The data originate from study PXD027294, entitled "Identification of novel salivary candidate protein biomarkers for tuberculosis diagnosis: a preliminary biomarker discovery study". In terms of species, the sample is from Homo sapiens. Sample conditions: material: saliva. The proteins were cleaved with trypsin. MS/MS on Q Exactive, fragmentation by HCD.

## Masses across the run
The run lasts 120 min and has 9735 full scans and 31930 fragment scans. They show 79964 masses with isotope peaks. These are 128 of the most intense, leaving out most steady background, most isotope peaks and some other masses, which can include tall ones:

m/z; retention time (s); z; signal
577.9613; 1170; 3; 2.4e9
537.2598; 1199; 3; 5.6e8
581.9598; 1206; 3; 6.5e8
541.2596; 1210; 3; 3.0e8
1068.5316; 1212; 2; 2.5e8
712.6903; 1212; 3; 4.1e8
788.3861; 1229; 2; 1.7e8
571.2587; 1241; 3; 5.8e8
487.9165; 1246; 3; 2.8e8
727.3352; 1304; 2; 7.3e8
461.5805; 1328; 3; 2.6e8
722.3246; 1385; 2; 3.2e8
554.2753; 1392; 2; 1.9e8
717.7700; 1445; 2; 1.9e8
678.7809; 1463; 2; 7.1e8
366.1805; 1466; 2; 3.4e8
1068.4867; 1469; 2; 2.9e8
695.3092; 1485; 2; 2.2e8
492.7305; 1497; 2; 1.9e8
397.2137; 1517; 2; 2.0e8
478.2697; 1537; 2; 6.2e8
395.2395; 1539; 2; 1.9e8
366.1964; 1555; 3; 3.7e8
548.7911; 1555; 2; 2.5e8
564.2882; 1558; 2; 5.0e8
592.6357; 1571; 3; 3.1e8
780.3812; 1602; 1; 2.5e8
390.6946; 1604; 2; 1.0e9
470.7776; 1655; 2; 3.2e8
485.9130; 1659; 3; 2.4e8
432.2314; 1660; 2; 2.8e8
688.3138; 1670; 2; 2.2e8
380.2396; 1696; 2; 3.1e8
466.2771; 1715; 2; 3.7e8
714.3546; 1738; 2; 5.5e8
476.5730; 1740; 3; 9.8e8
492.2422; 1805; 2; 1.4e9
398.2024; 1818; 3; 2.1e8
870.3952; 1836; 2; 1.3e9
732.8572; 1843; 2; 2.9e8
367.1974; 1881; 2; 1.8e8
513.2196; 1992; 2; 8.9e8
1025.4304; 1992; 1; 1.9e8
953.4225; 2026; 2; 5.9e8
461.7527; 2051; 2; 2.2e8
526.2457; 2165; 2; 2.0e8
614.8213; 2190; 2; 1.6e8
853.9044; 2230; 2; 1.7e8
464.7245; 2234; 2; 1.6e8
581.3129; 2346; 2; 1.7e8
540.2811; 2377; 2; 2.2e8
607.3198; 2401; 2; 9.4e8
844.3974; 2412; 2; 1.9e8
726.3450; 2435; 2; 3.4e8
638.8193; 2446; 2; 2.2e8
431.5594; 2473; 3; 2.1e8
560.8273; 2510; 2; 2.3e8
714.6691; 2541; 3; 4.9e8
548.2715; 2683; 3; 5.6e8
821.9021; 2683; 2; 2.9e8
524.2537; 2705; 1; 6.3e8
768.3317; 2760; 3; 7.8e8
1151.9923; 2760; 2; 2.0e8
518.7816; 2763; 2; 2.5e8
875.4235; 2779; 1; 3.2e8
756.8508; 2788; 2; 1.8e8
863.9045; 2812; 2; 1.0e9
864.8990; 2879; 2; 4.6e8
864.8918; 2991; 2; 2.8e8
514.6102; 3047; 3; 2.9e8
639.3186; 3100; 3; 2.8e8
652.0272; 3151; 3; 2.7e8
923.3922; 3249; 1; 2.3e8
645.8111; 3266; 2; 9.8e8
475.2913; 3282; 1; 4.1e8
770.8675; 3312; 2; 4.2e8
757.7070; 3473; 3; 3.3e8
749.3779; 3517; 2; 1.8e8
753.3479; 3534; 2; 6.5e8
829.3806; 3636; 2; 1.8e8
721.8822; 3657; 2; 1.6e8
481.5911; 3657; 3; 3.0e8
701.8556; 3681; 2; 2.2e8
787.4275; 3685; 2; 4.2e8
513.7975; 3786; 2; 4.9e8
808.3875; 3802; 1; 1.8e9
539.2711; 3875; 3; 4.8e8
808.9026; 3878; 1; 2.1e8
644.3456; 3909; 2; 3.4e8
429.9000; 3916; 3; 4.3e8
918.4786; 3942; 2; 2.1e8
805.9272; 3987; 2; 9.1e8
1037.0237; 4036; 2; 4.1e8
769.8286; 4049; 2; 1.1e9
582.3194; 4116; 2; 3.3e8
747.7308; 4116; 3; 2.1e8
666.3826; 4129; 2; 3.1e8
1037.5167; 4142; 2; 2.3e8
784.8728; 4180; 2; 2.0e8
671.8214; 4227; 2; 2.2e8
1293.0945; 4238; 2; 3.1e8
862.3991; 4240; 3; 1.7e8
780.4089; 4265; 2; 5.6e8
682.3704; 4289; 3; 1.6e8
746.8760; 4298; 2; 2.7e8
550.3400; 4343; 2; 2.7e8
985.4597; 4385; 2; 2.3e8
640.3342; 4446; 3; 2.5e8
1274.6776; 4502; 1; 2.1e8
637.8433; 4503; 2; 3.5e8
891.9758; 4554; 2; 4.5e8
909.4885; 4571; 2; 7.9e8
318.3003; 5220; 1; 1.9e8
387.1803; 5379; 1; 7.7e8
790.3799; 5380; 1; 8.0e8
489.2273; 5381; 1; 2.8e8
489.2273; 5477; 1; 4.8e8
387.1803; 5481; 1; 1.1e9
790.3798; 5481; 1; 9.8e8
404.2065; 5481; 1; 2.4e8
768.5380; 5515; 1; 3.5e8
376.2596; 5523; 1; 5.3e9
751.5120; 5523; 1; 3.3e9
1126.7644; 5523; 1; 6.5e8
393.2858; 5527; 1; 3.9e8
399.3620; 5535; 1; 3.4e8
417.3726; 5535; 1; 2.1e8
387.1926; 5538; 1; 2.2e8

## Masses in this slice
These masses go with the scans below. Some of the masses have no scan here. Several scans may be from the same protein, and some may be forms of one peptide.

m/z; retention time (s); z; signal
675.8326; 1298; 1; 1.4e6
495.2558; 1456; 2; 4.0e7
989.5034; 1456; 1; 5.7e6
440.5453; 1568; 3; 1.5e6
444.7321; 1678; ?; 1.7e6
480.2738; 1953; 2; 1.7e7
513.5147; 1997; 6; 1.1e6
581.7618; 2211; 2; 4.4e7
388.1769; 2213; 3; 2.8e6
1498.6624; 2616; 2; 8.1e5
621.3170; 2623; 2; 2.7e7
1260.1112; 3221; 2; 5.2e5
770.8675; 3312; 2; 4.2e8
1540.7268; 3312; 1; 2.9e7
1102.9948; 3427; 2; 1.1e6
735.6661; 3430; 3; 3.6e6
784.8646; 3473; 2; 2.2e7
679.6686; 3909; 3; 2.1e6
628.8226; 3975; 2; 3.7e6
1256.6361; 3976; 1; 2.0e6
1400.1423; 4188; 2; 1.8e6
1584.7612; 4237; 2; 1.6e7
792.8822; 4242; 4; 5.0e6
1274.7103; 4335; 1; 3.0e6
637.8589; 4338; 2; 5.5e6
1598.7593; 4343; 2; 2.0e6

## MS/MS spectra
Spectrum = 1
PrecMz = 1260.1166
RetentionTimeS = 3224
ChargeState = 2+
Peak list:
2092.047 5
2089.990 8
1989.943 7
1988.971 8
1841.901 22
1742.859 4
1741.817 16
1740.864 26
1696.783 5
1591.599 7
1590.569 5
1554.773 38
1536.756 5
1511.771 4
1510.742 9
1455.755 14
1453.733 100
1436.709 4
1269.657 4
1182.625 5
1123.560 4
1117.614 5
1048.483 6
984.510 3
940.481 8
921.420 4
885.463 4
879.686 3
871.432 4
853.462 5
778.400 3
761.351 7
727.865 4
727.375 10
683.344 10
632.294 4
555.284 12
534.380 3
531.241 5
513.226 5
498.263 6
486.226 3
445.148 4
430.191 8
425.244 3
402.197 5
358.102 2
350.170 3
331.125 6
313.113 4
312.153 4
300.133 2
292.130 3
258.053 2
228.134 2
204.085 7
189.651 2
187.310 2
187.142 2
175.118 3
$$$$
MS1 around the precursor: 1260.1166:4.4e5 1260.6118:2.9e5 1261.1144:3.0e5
Top hit: DASGVTFTWTPSSGK[Carbamidomethyl]SAVQGPPER [75%]; alternatively other [25%]
Source protein: Immunoglobulin heavy constant alpha 1 (IGHA1, P01876), if the peptide is right
Fragment matches: 175.118 y1, 228.134 internal VQ, 313.113 b4-H2O, 331.125 b4, 350.170 internal TFT, 402.197 a5, 430.191 b5, 498.263 y4, 513.226 b6-H2O, 531.241 b6, 555.284 y5, 683.344 y6, 727.375 y14 2+, 761.351 b8-H2O, 853.462 y8, 940.481 y9, 1048.483 b10-H2O, 1123.560 y21 2+, 1182.625 y11, 1269.657 y12, 1436.709 y14-NH3, 1453.733 y14, 1536.756 y15-H2O, 1554.773 y15, 1740.864 y16, 1841.901 y17, 1988.971 y18, 2089.990 y19

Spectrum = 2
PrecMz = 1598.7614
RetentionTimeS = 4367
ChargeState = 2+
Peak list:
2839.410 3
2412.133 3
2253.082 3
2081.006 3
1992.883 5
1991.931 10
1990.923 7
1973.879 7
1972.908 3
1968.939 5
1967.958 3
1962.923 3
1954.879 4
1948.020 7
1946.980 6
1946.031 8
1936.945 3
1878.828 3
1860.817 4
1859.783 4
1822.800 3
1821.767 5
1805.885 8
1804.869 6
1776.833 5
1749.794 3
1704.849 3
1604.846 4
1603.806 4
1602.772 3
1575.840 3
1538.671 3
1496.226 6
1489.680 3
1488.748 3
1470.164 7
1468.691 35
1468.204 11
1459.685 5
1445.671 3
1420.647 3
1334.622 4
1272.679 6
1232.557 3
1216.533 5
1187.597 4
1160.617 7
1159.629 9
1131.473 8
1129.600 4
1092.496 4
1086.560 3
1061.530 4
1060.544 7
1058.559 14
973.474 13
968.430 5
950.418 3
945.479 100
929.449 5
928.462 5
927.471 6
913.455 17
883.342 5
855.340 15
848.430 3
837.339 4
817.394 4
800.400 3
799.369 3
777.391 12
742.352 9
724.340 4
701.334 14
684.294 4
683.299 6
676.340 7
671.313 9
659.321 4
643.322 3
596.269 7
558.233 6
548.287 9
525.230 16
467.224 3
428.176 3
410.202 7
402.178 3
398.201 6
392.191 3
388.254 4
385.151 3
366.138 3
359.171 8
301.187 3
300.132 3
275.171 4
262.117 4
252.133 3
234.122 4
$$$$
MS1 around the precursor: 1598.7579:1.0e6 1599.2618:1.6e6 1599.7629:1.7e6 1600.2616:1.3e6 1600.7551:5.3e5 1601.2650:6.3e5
Top hit: NFPPSQDASGDLYTTSS[Formyl]QLTLPATQC[Carbamidomethyl]LAGK [25%]; alternatively NFPPSQDASGDLYTTS[Formyl]SQLTLPATQC[Carbamidomethyl]LAGK [25%]; alternatively NFPPSQDASGDLYTT[Formyl]SSQLTLPATQC[Carbamidomethyl]LAGK [15%]; alternatively NFPPSQDASGDLYT[Formyl]TSSQLTLPATQC[Carbamidomethyl]LAGK [15%]; alternatively other [20%]
Source protein: Immunoglobulin heavy constant alpha 1 (IGHA1, P01876), if the peptide is right
Fragment matches (best match): 234.122 a2, 262.117 b2, 275.171 y3, 359.171 b3, 388.254 y4, 398.201 internal PATQ, 402.178 internal QC[Carbamidomethyl]L, 410.202 internal PPSQ, 428.176 internal PSQD, 525.230 internal PPSQD, 548.287 y5, 558.233 internal PATQC[Carbamidomethyl], 596.269 internal PPSQDA, 643.322 a6, 659.321 y6-NH3, 671.313 b6, 676.340 y6, 777.391 y7, 848.430 y8, 927.471 y9-H2O, 928.462 y9-NH3, 945.479 y9, 1058.559 y10, 1159.629 y11, 1272.679 y12, 1459.685 y28-NH3 2+, 1468.204 y28 2+, 1967.958 y18, 2253.082 y21

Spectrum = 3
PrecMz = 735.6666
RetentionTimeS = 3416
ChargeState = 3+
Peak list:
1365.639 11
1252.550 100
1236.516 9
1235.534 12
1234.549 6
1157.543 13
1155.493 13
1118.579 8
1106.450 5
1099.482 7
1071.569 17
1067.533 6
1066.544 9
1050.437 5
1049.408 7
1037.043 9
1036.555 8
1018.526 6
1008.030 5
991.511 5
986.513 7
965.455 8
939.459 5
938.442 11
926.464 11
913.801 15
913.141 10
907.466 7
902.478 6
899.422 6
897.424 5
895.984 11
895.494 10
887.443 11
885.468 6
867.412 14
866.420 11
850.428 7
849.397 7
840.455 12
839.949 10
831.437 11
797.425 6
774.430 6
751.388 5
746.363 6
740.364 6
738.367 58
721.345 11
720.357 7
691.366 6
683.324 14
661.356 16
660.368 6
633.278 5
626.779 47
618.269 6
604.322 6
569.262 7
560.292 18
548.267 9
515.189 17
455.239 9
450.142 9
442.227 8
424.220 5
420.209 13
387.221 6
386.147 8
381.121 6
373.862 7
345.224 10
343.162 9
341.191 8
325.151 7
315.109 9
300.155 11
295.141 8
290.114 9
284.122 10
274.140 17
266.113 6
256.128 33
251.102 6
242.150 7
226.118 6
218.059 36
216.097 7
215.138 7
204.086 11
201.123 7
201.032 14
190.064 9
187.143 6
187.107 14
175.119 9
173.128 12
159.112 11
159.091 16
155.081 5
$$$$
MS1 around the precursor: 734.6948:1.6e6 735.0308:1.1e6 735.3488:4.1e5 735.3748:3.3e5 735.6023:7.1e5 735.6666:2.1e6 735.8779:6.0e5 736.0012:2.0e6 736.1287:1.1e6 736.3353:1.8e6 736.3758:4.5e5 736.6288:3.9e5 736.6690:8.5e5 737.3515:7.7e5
Top hit: GC[Carbamidomethyl]YSVSSVLPGC[Carbamidomethyl]AEPWNHGK [99%]
Source protein: Immunoglobulin heavy constant alpha 1 (IGHA1, P01876)
Fragment matches: 159.091 immonium W, 187.107 y2-NH3, 190.064 a2, 218.059 b2, 256.128 internal SVS-H2O, 274.140 internal SVS, 315.109 internal PGC[Carbamidomethyl], 341.191 y3, 381.121 b3, 386.147 internal PGC[Carbamidomethyl]A, 387.221 internal SSVL, 450.142 b4-H2O, 455.239 y4, 515.189 internal PGC[Carbamidomethyl]AE, 618.269 y11-NH3 2+, 626.779 y11 2+, 683.324 y12 2+, 721.345 y6-NH3, 738.367 y6, 849.397 y7-H2O, 867.412 y7, 938.442 y8, 1155.493 y10, 1234.549 y11-H2O, 1235.534 y11-NH3, 1252.550 y11, 1365.639 y12

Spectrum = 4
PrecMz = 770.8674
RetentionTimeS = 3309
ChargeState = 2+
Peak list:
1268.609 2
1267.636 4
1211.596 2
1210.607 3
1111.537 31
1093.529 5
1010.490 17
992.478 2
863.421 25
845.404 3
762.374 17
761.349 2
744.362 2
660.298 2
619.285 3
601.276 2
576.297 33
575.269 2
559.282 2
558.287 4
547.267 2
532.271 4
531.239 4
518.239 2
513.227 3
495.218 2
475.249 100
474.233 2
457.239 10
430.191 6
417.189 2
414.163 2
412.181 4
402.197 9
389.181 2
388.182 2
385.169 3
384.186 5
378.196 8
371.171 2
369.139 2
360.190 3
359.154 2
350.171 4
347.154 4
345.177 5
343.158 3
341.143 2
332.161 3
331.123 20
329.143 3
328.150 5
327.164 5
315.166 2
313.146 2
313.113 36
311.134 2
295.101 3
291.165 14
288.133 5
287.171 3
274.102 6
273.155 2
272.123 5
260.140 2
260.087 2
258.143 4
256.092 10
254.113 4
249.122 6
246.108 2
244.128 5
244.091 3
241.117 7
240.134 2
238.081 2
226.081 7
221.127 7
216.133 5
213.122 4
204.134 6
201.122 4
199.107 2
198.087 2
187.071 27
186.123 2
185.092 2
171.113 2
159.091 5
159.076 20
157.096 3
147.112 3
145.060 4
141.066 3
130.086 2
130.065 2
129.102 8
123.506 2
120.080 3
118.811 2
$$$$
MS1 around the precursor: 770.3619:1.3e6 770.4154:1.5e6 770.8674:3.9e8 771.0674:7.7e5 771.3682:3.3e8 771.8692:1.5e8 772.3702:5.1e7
Top hit: DASGVTFTWTPSSGK [99%]
Source protein: Immunoglobulin heavy constant alpha 1 (IGHA1, P01876)
Fragment matches: 120.080 immonium F, 129.102 y1-H2O, 130.086 y1-NH3, 145.060 internal SG, 147.112 y1, 157.096 internal GV, 159.076 a2, 159.091 immonium W, 171.113 internal TP-CO, 185.092 internal PS, 186.123 y2-H2O, 187.071 b2, 199.107 internal TP, 201.122 internal VT, 204.134 y2, 221.127 internal TF-CO, 240.134 internal GVT-H2O, 244.128 internal SGV, 246.108 a3, 249.122 internal TF, 254.113 internal PSS-H2O, 256.092 b3-H2O, 258.143 internal GVT, 260.140 internal TW-CO, 272.123 internal PSS, 273.155 y3-H2O, 274.102 b3, 288.133 internal TW, 291.165 y3, 313.113 b4-H2O, 315.166 internal ASGV, 329.143 internal PSSG, 331.123 b4, 332.161 internal TFT-H2O, 345.177 internal SGVT, 350.171 internal TFT, 360.190 y4-H2O, 371.171 internal TWT-H2O, 378.196 y4, 389.181 internal TWT, 402.197 a5, 412.181 b5-H2O, 430.191 b5, 457.239 y5-H2O, 475.249 y5, 513.227 b6-H2O, 531.239 b6, 547.267 y10-H2O 2+, 558.287 y6-H2O, 576.297 y6, 660.298 b7-H2O, 744.362 y7-H2O, 761.349 b8-H2O, 762.374 y7, 845.404 y8-H2O, 863.421 y8, 992.478 y9-H2O, 1010.490 y9, 1093.529 y10-H2O, 1111.537 y10, 1210.607 y11, 1267.636 y12

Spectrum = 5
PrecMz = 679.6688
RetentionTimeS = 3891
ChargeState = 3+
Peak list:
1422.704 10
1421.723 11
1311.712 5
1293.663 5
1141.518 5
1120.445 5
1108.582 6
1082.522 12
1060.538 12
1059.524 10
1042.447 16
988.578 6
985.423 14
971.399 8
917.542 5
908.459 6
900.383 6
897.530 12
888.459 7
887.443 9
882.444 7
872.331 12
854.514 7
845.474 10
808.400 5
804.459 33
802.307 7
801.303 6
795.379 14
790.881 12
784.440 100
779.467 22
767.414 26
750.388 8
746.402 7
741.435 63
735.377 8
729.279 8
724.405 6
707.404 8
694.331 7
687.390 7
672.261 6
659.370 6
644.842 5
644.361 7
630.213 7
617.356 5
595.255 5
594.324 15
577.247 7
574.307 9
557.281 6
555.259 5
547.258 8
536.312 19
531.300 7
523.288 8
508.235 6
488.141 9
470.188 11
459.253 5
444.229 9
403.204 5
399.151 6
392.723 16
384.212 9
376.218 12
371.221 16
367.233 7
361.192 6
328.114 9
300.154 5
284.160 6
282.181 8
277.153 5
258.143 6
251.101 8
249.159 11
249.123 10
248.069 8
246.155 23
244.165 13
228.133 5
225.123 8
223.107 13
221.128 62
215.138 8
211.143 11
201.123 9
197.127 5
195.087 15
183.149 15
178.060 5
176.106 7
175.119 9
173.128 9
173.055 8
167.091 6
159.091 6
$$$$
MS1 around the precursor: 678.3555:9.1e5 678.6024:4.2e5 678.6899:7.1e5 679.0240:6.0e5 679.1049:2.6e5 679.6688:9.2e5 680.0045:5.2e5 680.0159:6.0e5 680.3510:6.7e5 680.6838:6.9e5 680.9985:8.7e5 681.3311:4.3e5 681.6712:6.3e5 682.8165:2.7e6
Top hit: TFSC[Carbamidomethyl]MVGHEALPLAFTQK [98%]
Source protein: Immunoglobulin heavy constant alpha 1 (IGHA1, P01876) (or a close relative)
Fragment matches: 221.128 a2, 249.123 b2, 258.143 y2-NH3, 376.218 y3, 523.288 y4, 594.324 y5, 707.404 y6, 804.459 y7, 917.542 y8, 988.578 y9, 1120.445 b10, 1311.712 y12

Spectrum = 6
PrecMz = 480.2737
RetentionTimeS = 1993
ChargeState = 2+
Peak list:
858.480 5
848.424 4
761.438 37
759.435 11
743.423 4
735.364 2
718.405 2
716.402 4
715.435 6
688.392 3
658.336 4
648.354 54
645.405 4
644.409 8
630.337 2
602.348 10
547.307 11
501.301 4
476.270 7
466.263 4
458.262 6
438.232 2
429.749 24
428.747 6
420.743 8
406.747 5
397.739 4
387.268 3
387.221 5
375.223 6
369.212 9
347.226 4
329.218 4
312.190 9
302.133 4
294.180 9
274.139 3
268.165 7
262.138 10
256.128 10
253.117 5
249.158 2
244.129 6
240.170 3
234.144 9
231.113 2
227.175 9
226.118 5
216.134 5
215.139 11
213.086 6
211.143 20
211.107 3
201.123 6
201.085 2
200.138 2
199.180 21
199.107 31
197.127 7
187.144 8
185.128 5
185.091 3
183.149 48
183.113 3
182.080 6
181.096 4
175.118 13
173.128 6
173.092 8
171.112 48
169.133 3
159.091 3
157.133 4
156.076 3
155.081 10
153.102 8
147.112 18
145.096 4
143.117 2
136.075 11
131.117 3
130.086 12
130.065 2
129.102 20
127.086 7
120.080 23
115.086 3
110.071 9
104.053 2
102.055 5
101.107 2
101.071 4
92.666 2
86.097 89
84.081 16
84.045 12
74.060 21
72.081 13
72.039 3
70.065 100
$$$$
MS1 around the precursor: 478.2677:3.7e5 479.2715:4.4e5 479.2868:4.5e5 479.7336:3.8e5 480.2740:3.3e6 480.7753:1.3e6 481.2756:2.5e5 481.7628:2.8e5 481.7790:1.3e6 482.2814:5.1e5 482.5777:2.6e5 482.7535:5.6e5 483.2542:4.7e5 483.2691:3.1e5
Top hit: TPLTATLS[Formyl]K [45%]; alternatively TPLTAT[Formyl]LSK [40%]
Source protein: Immunoglobulin heavy constant alpha 1 (IGHA1, P01876)
Fragment matches (best match): 70.065 immonium P, 74.060 a1, 84.081 immonium K-NH3, 86.097 immonium L/I, 101.107 immonium K, 129.102 y1-H2O, 130.086 y1-NH3, 145.096 internal TA-CO, 147.112 y1, 155.081 internal TA-H2O, 171.112 a2, 173.092 internal TA, 181.096 b2-H2O, 183.149 internal PL-CO, 187.144 internal LT-CO, 197.127 internal LT-H2O, 199.107 b2, 211.143 internal PL, 215.139 internal LT, 244.129 y2-H2O, 256.128 internal TAT-H2O, 262.138 y2, 274.139 internal TAT, 294.180 b3-H2O, 312.190 b3, 375.223 y3, 387.221 internal LTAT, 420.743 y8-H2O 2+, 429.749 y8 2+, 458.262 y4-H2O, 466.263 b5-H2O, 476.270 y4, 547.307 y5, 630.337 y6-H2O, 648.354 y6, 743.423 y7-H2O, 761.438 y7

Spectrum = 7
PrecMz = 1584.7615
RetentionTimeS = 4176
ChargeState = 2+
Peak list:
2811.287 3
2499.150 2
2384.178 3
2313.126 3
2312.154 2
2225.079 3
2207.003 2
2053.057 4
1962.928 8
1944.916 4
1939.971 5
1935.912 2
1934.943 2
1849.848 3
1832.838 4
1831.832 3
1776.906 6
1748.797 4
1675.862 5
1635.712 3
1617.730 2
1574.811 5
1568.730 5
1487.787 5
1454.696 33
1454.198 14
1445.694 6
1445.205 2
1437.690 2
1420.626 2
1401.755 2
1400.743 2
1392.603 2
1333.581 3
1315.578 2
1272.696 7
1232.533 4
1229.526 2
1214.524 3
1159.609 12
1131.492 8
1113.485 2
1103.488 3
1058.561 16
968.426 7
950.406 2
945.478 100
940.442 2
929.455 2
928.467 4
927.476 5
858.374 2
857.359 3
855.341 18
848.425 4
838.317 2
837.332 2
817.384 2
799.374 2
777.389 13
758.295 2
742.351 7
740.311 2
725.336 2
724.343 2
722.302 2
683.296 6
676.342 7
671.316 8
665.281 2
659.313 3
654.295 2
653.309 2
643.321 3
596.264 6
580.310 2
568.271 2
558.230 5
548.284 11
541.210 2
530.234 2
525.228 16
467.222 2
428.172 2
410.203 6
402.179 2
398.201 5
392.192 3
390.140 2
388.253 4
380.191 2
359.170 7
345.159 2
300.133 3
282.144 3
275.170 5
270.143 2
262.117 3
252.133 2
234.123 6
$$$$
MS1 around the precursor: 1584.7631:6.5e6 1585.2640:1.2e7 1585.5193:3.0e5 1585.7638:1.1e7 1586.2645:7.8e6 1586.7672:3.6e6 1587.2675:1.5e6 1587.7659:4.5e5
Top hit: NFPPSQDASGDLYTTSSQLTLPATQC[Carbamidomethyl]LAGK [95%]
Source protein: Immunoglobulin heavy constant alpha 1 (IGHA1, P01876)
Fragment matches: 234.123 a2, 252.133 internal PAT-H2O, 262.117 b2, 270.143 internal PAT, 275.170 y3, 282.144 internal PPS, 345.159 internal C[Carbamidomethyl]LA, 359.170 b3, 388.253 y4, 390.140 internal TQC[Carbamidomethyl], 398.201 internal PATQ, 402.179 internal QC[Carbamidomethyl]L, 410.203 internal PPSQ, 525.228 internal PPSQD, 548.284 y5, 558.230 internal PATQC[Carbamidomethyl], 596.264 internal PPSQDA, 643.321 a6, 659.313 y6-NH3, 671.316 b6, 676.342 y6, 777.389 y7, 848.425 y8, 927.476 y9-H2O, 945.478 y9, 1058.561 y10, 1159.609 y11, 1272.696 y12, 1392.603 b13, 1400.743 y13, 1401.755 y13 13C, 1445.205 y28-H2O 2+, 1445.694 y28-NH3 2+, 1454.198 y28 2+, 1454.696 y28 2+ 13C, 1487.787 y14, 1574.811 y15, 1675.862 y16, 1776.906 y17, 1939.971 y18, 2053.057 y19, 2207.003 b21-NH3

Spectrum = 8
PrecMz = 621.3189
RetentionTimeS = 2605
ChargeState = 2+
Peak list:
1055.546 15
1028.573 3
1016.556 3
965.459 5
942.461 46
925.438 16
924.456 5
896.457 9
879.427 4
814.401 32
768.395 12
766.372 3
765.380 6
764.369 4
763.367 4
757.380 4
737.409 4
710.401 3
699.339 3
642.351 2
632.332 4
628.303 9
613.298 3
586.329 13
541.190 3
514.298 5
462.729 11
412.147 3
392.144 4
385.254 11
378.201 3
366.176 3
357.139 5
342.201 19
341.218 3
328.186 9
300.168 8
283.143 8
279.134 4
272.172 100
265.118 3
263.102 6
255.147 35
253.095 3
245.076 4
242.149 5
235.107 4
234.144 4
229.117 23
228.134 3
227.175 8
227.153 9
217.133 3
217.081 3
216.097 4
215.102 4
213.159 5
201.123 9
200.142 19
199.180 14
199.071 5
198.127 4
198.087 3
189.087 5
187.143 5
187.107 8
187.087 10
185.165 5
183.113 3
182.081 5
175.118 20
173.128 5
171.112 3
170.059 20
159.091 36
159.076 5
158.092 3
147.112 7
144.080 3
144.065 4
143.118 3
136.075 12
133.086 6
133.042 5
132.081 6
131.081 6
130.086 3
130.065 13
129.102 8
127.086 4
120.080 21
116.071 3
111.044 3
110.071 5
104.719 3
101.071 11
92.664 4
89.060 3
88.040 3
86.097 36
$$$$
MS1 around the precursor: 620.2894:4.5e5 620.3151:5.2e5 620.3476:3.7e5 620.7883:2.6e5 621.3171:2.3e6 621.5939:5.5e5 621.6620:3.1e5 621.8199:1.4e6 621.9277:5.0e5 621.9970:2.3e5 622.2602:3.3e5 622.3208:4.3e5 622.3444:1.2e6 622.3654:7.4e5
Top hit: WLQGS[Formyl]QELPR [90%]
Source protein: Immunoglobulin heavy constant alpha 1 (IGHA1, P01876) (or a close relative)
Fragment matches: 86.097 immonium L/I, 101.071 immonium Q, 158.092 y1-NH3, 159.091 immonium W, 175.118 y1, 242.149 internal LQ, 255.147 y2-NH3, 272.172 y2, 300.168 b2, 385.254 y3, 462.729 y8-H2O 2+, 514.298 y4, 642.351 y5, 757.380 y6, 814.401 y7, 924.456 y8-H2O, 925.438 y8-NH3, 942.461 y8, 1055.546 y9

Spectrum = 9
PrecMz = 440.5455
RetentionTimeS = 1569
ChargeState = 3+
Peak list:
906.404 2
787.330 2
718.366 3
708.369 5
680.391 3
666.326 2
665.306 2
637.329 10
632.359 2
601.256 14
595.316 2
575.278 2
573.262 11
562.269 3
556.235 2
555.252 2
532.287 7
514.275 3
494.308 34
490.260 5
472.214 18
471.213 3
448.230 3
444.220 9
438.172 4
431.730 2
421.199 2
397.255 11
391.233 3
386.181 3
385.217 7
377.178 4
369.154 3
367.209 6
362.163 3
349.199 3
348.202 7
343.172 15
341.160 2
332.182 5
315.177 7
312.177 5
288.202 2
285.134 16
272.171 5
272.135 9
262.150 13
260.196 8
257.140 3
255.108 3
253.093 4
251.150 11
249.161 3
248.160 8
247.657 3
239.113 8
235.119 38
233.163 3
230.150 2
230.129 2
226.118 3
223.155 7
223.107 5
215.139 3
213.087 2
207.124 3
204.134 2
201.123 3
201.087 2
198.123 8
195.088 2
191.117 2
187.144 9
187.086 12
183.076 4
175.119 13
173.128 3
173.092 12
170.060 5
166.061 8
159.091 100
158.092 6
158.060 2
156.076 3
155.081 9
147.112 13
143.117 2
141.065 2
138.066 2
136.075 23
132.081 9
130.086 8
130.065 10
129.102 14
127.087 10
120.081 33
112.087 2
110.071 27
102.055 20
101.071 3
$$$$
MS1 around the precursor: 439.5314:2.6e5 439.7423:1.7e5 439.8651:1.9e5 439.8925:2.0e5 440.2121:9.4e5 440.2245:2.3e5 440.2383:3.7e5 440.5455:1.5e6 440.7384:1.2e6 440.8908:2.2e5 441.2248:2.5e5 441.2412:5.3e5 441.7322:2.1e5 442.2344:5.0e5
Top hit: RDAEEWFHTK picked at isotope +1 [99%]
Source protein: Keratin, type I cytoskeletal 13 (KRT13, P13646) (or a close relative), a common contaminant
Fragment matches: 102.055 immonium E, 110.071 immonium H, 112.087 immonium R-NH3, 120.081 immonium F, 129.102 y1-H2O, 130.086 y1-NH3, 147.112 y1, 159.091 immonium W, 230.150 y2-H2O, 248.160 y2, 255.108 b2-NH3, 272.135 b2, 315.177 a3, 343.172 b3, 367.209 y3-H2O, 385.217 y3, 386.181 internal FHT, 444.220 a4, 471.213 internal WFH, 472.214 b4, 514.275 y4-H2O, 532.287 y4, 573.262 a5, 601.256 b5, 718.366 y5, 787.330 b6

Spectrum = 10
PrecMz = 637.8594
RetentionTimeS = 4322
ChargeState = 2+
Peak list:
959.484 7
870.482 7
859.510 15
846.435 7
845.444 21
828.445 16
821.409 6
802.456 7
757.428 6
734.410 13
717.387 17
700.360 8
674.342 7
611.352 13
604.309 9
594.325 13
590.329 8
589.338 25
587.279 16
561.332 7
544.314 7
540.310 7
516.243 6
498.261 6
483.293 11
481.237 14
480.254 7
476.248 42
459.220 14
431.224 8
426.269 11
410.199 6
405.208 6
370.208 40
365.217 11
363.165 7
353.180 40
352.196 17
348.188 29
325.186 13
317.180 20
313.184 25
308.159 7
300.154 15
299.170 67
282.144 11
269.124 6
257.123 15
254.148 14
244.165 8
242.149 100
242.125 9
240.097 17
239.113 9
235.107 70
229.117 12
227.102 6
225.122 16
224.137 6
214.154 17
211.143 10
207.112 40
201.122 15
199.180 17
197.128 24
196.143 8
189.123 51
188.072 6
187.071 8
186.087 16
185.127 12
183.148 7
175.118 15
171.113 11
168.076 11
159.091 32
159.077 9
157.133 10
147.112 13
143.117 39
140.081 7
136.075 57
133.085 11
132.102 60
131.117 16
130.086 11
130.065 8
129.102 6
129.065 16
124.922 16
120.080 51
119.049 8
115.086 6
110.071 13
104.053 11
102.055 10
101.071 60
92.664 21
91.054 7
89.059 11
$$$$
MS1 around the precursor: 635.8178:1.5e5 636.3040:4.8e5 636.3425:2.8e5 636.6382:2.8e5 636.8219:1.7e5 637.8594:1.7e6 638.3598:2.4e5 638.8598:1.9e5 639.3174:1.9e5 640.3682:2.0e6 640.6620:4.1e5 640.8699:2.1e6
Top hit: YALQLQQIQGL [99%]
Source protein: Keratin, type I cytoskeletal 13 (KRT13, P13646) (or a close relative), a common contaminant
Fragment matches: 101.071 immonium Q, 132.102 y1, 136.075 immonium Y, 171.113 y2-H2O, 189.123 y2, 207.112 a2, 235.107 b2, 299.170 y3-H2O, 300.154 y3-NH3, 313.184 internal ALQ, 317.180 y3, 348.188 b3, 370.208 internal QLQ, 426.269 internal ALQL, 459.220 b4-NH3, 476.248 b4, 483.293 internal LQLQ, 498.261 internal QLQQ, 589.338 b5, 700.360 b6-NH3, 717.387 b6, 845.444 b7

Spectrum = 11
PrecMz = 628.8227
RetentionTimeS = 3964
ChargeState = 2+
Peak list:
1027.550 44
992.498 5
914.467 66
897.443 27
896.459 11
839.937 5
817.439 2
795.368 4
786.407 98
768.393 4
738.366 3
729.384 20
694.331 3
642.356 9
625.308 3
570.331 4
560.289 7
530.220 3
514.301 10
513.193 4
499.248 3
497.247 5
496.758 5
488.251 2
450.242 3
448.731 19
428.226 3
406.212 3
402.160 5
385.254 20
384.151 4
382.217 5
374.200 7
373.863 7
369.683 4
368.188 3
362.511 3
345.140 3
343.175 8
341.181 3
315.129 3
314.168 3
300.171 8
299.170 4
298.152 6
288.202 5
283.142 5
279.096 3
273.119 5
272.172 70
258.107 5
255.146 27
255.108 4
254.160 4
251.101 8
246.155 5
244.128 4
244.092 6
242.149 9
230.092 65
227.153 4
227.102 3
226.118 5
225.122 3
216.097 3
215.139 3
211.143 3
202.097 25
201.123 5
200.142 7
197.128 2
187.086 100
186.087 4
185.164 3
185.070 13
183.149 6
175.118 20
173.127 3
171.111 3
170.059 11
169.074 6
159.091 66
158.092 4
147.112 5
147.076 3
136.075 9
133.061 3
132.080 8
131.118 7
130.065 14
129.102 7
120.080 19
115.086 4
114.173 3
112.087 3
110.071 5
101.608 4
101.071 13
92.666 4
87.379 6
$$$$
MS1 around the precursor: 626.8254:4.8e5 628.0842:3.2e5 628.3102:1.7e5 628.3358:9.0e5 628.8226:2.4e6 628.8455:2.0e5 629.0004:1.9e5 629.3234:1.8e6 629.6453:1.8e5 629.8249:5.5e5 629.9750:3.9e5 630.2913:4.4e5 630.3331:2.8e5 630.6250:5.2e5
Relative to scan 8, this peptide measures about 15.01 Da heavier. Shared peaks include that scan's y1, y2, y3, y4 and y5.
Top hit: [Carbamyl]-WLQGSQELPR [90%]
Source protein: Immunoglobulin heavy constant alpha 1 (IGHA1, P01876) (or a close relative)
Fragment matches: 101.071 immonium Q, 112.087 immonium R-NH3, 158.092 y1-NH3, 159.091 immonium W, 175.118 y1, 183.149 internal LP-CO, 186.087 internal QG, 202.097 a1, 211.143 internal LP, 216.097 internal SQ, 230.092 b1, 242.149 internal LQ, 254.160 y2-H2O, 255.108 internal QGS-H2O, 255.146 y2-NH3, 258.107 internal QE, 272.172 y2, 273.119 internal QGS, 299.170 internal LQG, 343.175 b2, 345.140 internal SQE, 385.254 y3, 402.160 internal GSQE, 448.731 y8-H2O 2+, 514.301 y4, 642.356 y5, 729.384 y6, 768.393 y7-H2O, 786.407 y7, 896.459 y8-H2O, 897.443 y8-NH3, 914.467 y8, 1027.550 y9

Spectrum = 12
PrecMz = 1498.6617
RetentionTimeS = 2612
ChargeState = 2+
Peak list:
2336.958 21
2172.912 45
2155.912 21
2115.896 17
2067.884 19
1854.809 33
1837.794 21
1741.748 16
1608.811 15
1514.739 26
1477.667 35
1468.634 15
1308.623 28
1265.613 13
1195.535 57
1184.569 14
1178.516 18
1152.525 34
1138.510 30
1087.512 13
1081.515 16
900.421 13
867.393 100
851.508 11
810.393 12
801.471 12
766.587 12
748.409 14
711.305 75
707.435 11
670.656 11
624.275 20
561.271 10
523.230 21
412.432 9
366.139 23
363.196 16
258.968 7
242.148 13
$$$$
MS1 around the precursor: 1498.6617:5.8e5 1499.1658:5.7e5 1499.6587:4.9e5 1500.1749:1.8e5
Top hit: LQSSSASYGGGFGGGSC[Carbamidomethyl]QLGGGR[Deamidated]GVSTC[Carbamidomethyl]STR [40%]; alternatively other [60%]
Source protein: Keratin, type I cytoskeletal 13 (KRT13, P13646) (or a close relative), a common contaminant, if the peptide is right
Fragment matches: 242.148 b2, 363.196 y3, 523.230 y4, 624.275 y5, 711.305 y6, 867.393 y8, 1081.515 y10, 1138.510 y11, 1178.516 y12-NH3, 1195.535 y12, 1308.623 y13, 1837.794 y19-NH3, 1854.809 y19, 2115.896 y22, 2155.912 y23-NH3, 2172.912 y23

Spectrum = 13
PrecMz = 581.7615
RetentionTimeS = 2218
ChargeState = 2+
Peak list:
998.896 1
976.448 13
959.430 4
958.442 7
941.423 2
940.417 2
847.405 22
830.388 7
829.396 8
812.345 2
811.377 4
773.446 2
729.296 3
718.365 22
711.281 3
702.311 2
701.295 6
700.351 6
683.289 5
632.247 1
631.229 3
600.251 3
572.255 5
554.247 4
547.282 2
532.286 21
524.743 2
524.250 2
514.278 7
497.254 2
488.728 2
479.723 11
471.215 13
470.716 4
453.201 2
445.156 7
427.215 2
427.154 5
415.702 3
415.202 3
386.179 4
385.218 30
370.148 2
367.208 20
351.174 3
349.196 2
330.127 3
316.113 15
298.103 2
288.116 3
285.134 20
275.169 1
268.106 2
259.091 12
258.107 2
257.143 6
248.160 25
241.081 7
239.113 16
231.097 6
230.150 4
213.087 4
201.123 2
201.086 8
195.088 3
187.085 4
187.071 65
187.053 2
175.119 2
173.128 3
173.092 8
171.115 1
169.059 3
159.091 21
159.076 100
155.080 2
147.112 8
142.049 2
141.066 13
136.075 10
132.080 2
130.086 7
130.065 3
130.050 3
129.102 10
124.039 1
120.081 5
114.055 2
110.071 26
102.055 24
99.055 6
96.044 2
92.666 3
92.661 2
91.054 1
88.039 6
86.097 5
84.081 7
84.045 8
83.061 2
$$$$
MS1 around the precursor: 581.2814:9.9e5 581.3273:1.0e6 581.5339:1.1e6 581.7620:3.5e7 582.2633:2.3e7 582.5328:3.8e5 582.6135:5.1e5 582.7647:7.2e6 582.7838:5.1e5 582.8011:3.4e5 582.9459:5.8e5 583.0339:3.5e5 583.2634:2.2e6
Top hit: DAEEWFHTK [99%]
Source protein: Keratin, type I cytoskeletal 13 (KRT13, P13646) (or a close relative), a common contaminant
Fragment matches: 84.045 immonium E-H2O, 84.081 immonium K-NH3, 88.039 a1, 102.055 immonium E, 110.071 immonium H, 120.081 immonium F, 129.102 y1-H2O, 130.086 y1-NH3, 147.112 y1, 159.076 a2, 159.091 immonium W, 169.059 b2-H2O, 173.092 internal AE-CO, 187.071 b2, 201.086 internal AE, 230.150 y2-H2O, 231.097 internal EE-CO, 239.113 internal HT, 241.081 internal EE-H2O, 248.160 y2, 259.091 internal EE, 285.134 internal FH, 288.116 a3, 298.103 b3-H2O, 316.113 b3, 330.127 internal AEE, 351.174 y5-NH3 2+, 367.208 y3-H2O, 385.218 y3, 386.179 internal FHT, 415.202 y6-H2O 2+, 415.702 y6-H2O 2+ 13C, 445.156 b4, 471.215 internal WFH, 479.723 y7-H2O 2+, 488.728 y7 2+, 514.278 y4-H2O, 524.250 y8 2+, 532.286 y4, 600.251 internal EWFH, 631.229 b5, 700.351 y5-H2O, 718.365 y5, 829.396 y6-H2O, 830.388 y6-NH3, 847.405 y6, 958.442 y7-H2O, 959.430 y7-NH3, 976.448 y7

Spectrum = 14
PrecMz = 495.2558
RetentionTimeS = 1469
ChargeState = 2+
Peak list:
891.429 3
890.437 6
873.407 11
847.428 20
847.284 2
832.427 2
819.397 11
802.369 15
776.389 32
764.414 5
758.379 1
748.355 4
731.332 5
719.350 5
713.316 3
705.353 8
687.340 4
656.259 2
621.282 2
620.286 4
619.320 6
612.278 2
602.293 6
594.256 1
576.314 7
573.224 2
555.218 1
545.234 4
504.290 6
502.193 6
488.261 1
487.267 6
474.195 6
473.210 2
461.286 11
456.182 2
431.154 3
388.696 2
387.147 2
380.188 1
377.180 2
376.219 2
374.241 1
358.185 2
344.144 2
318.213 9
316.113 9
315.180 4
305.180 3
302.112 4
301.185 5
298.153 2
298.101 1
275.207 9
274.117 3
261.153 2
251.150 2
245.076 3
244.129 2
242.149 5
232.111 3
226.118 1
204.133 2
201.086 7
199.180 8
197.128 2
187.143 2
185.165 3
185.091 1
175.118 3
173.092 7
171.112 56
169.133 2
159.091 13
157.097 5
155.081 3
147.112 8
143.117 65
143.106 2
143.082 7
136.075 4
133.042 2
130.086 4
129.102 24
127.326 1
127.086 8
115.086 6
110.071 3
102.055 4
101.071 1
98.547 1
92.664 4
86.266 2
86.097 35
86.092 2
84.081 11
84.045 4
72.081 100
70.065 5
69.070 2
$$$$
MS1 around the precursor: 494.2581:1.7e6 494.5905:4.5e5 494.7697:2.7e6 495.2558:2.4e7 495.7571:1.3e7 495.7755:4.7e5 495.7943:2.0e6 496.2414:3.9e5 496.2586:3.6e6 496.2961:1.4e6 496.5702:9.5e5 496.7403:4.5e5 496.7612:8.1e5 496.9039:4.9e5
Top hit: VAAEDWK[Carbamyl]K [90%]
Source protein: Immunoglobulin heavy constant alpha 1 (IGHA1, P01876) (or a close relative)
Fragment matches: 72.081 immonium V, 84.045 immonium E-H2O, 84.081 immonium K-NH3, 102.055 immonium E, 115.086 internal AA-CO, 129.102 y1-H2O, 130.086 y1-NH3, 143.082 internal AA, 143.117 a2, 147.112 y1, 159.091 immonium W, 171.112 b2, 173.092 internal AE-CO, 201.086 internal AE, 242.149 b3, 245.076 internal ED, 274.117 internal DW-CO, 298.101 internal AED-H2O, 301.185 y2-NH3, 302.112 internal DW, 316.113 internal AED, 318.213 y2, 358.185 internal WK[Carbamyl], 387.147 internal AAED, 431.154 internal EDW, 473.210 internal DWK[Carbamyl], 487.267 y3-NH3, 502.193 internal AEDW, 504.290 y3, 602.293 y4-NH3, 619.320 y4, 731.332 y5-NH3, 748.355 y5, 802.369 y6-NH3, 819.397 y6, 873.407 y7-NH3, 890.437 y7

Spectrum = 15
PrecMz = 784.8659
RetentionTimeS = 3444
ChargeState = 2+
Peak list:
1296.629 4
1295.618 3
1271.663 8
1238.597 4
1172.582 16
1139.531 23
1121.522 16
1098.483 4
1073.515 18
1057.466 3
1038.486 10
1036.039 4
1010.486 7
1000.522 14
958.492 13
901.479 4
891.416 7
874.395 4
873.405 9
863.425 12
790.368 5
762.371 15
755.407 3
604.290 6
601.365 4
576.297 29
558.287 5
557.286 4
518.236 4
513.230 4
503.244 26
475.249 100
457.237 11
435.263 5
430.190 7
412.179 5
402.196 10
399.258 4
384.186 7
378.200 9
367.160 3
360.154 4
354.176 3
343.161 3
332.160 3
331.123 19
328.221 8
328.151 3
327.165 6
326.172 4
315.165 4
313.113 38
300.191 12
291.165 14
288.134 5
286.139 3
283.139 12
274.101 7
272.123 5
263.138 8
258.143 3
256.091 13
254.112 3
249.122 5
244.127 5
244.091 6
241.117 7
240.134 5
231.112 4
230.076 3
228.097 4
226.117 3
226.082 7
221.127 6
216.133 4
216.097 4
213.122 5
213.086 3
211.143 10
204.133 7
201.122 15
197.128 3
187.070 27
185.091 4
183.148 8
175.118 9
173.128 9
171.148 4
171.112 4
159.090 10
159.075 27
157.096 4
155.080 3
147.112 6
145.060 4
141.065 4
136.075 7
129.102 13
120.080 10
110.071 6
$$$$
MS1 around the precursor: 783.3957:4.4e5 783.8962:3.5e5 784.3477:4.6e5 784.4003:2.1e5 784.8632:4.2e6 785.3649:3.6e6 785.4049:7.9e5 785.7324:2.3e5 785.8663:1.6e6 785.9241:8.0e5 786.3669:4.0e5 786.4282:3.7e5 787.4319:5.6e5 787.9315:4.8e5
Compared with scan 4, the neutral mass is about 28.00 Da heavier. The peaks in common include scan 4's b5, y1, y2, y3, y4, y5, y6 and y7. Moved by the same mass: scan 4's y8 to 891.416, y9 to 1038.486, y10 to 1139.531, y11 to 1238.597, y12 to 1295.618.
Top hit: DASGVTFT[Formyl]WTPSSGK [80%]; alternatively other [20%]
Source protein: Immunoglobulin heavy constant alpha 1 (IGHA1, P01876), if the peptide is right
Fragment matches: 120.080 immonium F, 129.102 y1-H2O, 145.060 internal SG, 147.112 y1, 157.096 internal GV, 159.075 a2, 159.090 immonium W, 173.128 internal VT-CO, 185.091 internal PS, 187.070 b2, 201.122 internal VT, 204.133 y2, 216.097 internal ASG, 221.127 internal TF-CO, 226.117 internal SGV-H2O, 231.112 internal TF-H2O, 240.134 internal GVT-H2O, 244.127 internal SGV, 249.122 internal TF, 254.112 internal PSS-H2O, 256.091 b3-H2O, 258.143 internal GVT, 272.123 internal PSS, 274.101 b3, 286.139 internal TPS, 288.134 internal WT, 291.165 y3, 313.113 b4-H2O, 315.165 internal ASGV, 331.123 b4, 378.200 y4, 402.196 a5, 412.179 b5-H2O, 430.190 b5, 457.237 y5-H2O, 475.249 y5, 513.230 b6-H2O, 558.287 y6-H2O, 576.297 y6, 762.371 y7, 873.405 y8-H2O, 874.395 y8-NH3, 891.416 y8, 1038.486 y9, 1121.522 y10-H2O, 1139.531 y10, 1238.597 y11, 1295.618 y12, 1296.629 y12 13C

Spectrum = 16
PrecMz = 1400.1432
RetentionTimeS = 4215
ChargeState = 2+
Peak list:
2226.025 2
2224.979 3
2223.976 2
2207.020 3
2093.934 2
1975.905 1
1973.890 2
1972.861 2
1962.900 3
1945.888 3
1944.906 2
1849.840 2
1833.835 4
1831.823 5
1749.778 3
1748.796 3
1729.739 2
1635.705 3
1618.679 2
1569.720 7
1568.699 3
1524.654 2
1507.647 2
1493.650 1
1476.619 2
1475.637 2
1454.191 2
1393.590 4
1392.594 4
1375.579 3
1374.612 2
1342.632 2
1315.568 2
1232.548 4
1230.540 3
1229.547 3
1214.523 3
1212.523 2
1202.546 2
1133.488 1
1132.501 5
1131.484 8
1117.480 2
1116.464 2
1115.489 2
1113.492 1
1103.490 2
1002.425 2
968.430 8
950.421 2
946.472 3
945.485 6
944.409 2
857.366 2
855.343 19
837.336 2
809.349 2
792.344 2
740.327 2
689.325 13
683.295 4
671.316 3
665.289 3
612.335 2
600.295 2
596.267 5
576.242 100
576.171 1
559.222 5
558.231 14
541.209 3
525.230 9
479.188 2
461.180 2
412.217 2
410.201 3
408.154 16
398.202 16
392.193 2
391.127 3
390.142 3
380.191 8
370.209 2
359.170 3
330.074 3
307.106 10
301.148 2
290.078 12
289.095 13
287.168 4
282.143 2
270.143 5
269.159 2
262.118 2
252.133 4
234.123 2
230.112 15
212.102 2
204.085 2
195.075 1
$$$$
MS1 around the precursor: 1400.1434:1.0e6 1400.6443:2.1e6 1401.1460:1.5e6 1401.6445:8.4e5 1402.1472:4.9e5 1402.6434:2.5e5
Against scan 7, this peptide measures about 369.24 Da lighter. The peaks in common include that scan's b2, b3, b6 and b13. Moved by the same mass: scan 7's y6 to 307.106 (y2 here), y7 to 408.154 (y3 here), y8 to 479.188 (y4 here), y9 to 576.242 (y5 here), y10 to 689.325 (y6 here).
Top hit: NFPPSQDASGDLYTTSSQLTLPATQC[Carbamidomethyl] [99%]
Source protein: Immunoglobulin heavy constant alpha 1 (IGHA1, P01876) (or a close relative)
Fragment matches: 212.102 internal TQ-H2O, 230.112 internal TQ, 234.123 a2, 252.133 internal PAT-H2O, 262.118 b2, 270.143 internal PAT, 282.143 internal PPS, 289.095 y2-H2O, 290.078 y2-NH3, 301.148 internal ATQ, 307.106 y2, 359.170 b3, 390.142 y3-H2O, 391.127 y3-NH3, 398.202 internal PATQ, 408.154 y3, 410.201 internal PPSQ, 461.180 y4-H2O, 479.188 y4, 525.230 internal PPSQD, 558.231 y5-H2O, 559.222 y5-NH3, 576.242 y5, 596.267 internal PPSQDA, 671.316 b6, 689.325 y6, 857.366 b8, 944.409 b9, 1116.464 b11, 1212.523 b12-NH3, 1229.547 b12, 1230.540 b12 13C, 1375.579 b13-NH3, 1392.594 b13, 1393.590 b13 13C, 1475.637 b14-H2O, 1476.619 b14-NH3, 1493.650 b14, 2093.934 b20-NH3, 2207.020 b21-NH3

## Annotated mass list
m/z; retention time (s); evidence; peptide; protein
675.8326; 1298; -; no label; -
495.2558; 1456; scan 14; VAAEDWK[Carbamyl]K; IGHA1 (or a close relative)
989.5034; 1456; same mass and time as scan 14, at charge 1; VAAEDWK[Carbamyl]K; IGHA1 (or a close relative)
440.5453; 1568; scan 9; RDAEEWFHTK picked at isotope +1; KRT13 (or a close relative), a contaminant
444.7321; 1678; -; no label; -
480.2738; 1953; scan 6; TPLTATLS[Formyl]K (site uncertain); IGHA1
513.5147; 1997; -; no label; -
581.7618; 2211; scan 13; DAEEWFHTK; KRT13 (or a close relative), a contaminant
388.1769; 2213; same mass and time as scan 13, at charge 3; DAEEWFHTK; KRT13 (or a close relative), a contaminant
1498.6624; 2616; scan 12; LQSSSASYGGGFGGGSC[Carbamidomethyl]QLGGGR[Deamidated]GVSTC[Carbamidomethyl]STR (only a guess); KRT13 (or a close relative), a contaminant, if the peptide is right
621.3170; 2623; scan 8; WLQGS[Formyl]QELPR; IGHA1 (or a close relative)
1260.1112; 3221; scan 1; DASGVTFTWTPSSGK[Carbamidomethyl]SAVQGPPER (uncertain); IGHA1, if the peptide is right
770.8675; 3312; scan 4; DASGVTFTWTPSSGK; IGHA1
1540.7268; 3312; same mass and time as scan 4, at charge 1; DASGVTFTWTPSSGK; IGHA1
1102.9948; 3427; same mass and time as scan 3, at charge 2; GC[Carbamidomethyl]YSVSSVLPGC[Carbamidomethyl]AEPWNHGK; IGHA1
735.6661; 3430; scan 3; GC[Carbamidomethyl]YSVSSVLPGC[Carbamidomethyl]AEPWNHGK; IGHA1
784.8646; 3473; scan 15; DASGVTFT[Formyl]WTPSSGK (uncertain); IGHA1, if the peptide is right
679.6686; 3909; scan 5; TFSC[Carbamidomethyl]MVGHEALPLAFTQK; IGHA1 (or a close relative)
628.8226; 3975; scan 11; [Carbamyl]-WLQGSQELPR; IGHA1 (or a close relative)
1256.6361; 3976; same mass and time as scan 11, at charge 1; [Carbamyl]-WLQGSQELPR; IGHA1 (or a close relative)
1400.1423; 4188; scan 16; NFPPSQDASGDLYTTSSQLTLPATQC[Carbamidomethyl]; IGHA1 (or a close relative)
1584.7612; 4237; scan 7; NFPPSQDASGDLYTTSSQLTLPATQC[Carbamidomethyl]LAGK; IGHA1
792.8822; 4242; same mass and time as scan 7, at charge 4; NFPPSQDASGDLYTTSSQLTLPATQC[Carbamidomethyl]LAGK; IGHA1
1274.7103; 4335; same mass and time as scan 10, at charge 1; YALQLQQIQGL; KRT13 (or a close relative), a contaminant
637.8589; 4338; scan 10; YALQLQQIQGL; KRT13 (or a close relative), a contaminant
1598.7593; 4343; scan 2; NFPPSQDASGDLYTTSS[Formyl]QLTLPATQC[Carbamidomethyl]LAGK (only a guess); IGHA1, if the peptide is right

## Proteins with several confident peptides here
- Scans 3, 4, 5, 6, 7, 8, 11, 14 and 16: 8 peptides of Immunoglobulin heavy constant alpha 1 (IGHA1, P01876). These scans cover residues 52-81, 154-168, 181-200, 213-221, 264-273, 300-307 and 310-327 of its 398 residues. 4 of the peptides could also come from a close relative. Scans 1, 2 and 15 may belong here too.
- Scans 9, 10 and 13: 3 peptides of Keratin, type I cytoskeletal 13 (KRT13, P13646), a common contaminant. These scans cover residues 290-299 and 356-366 of its 458 residues. Scan 12 may belong here too.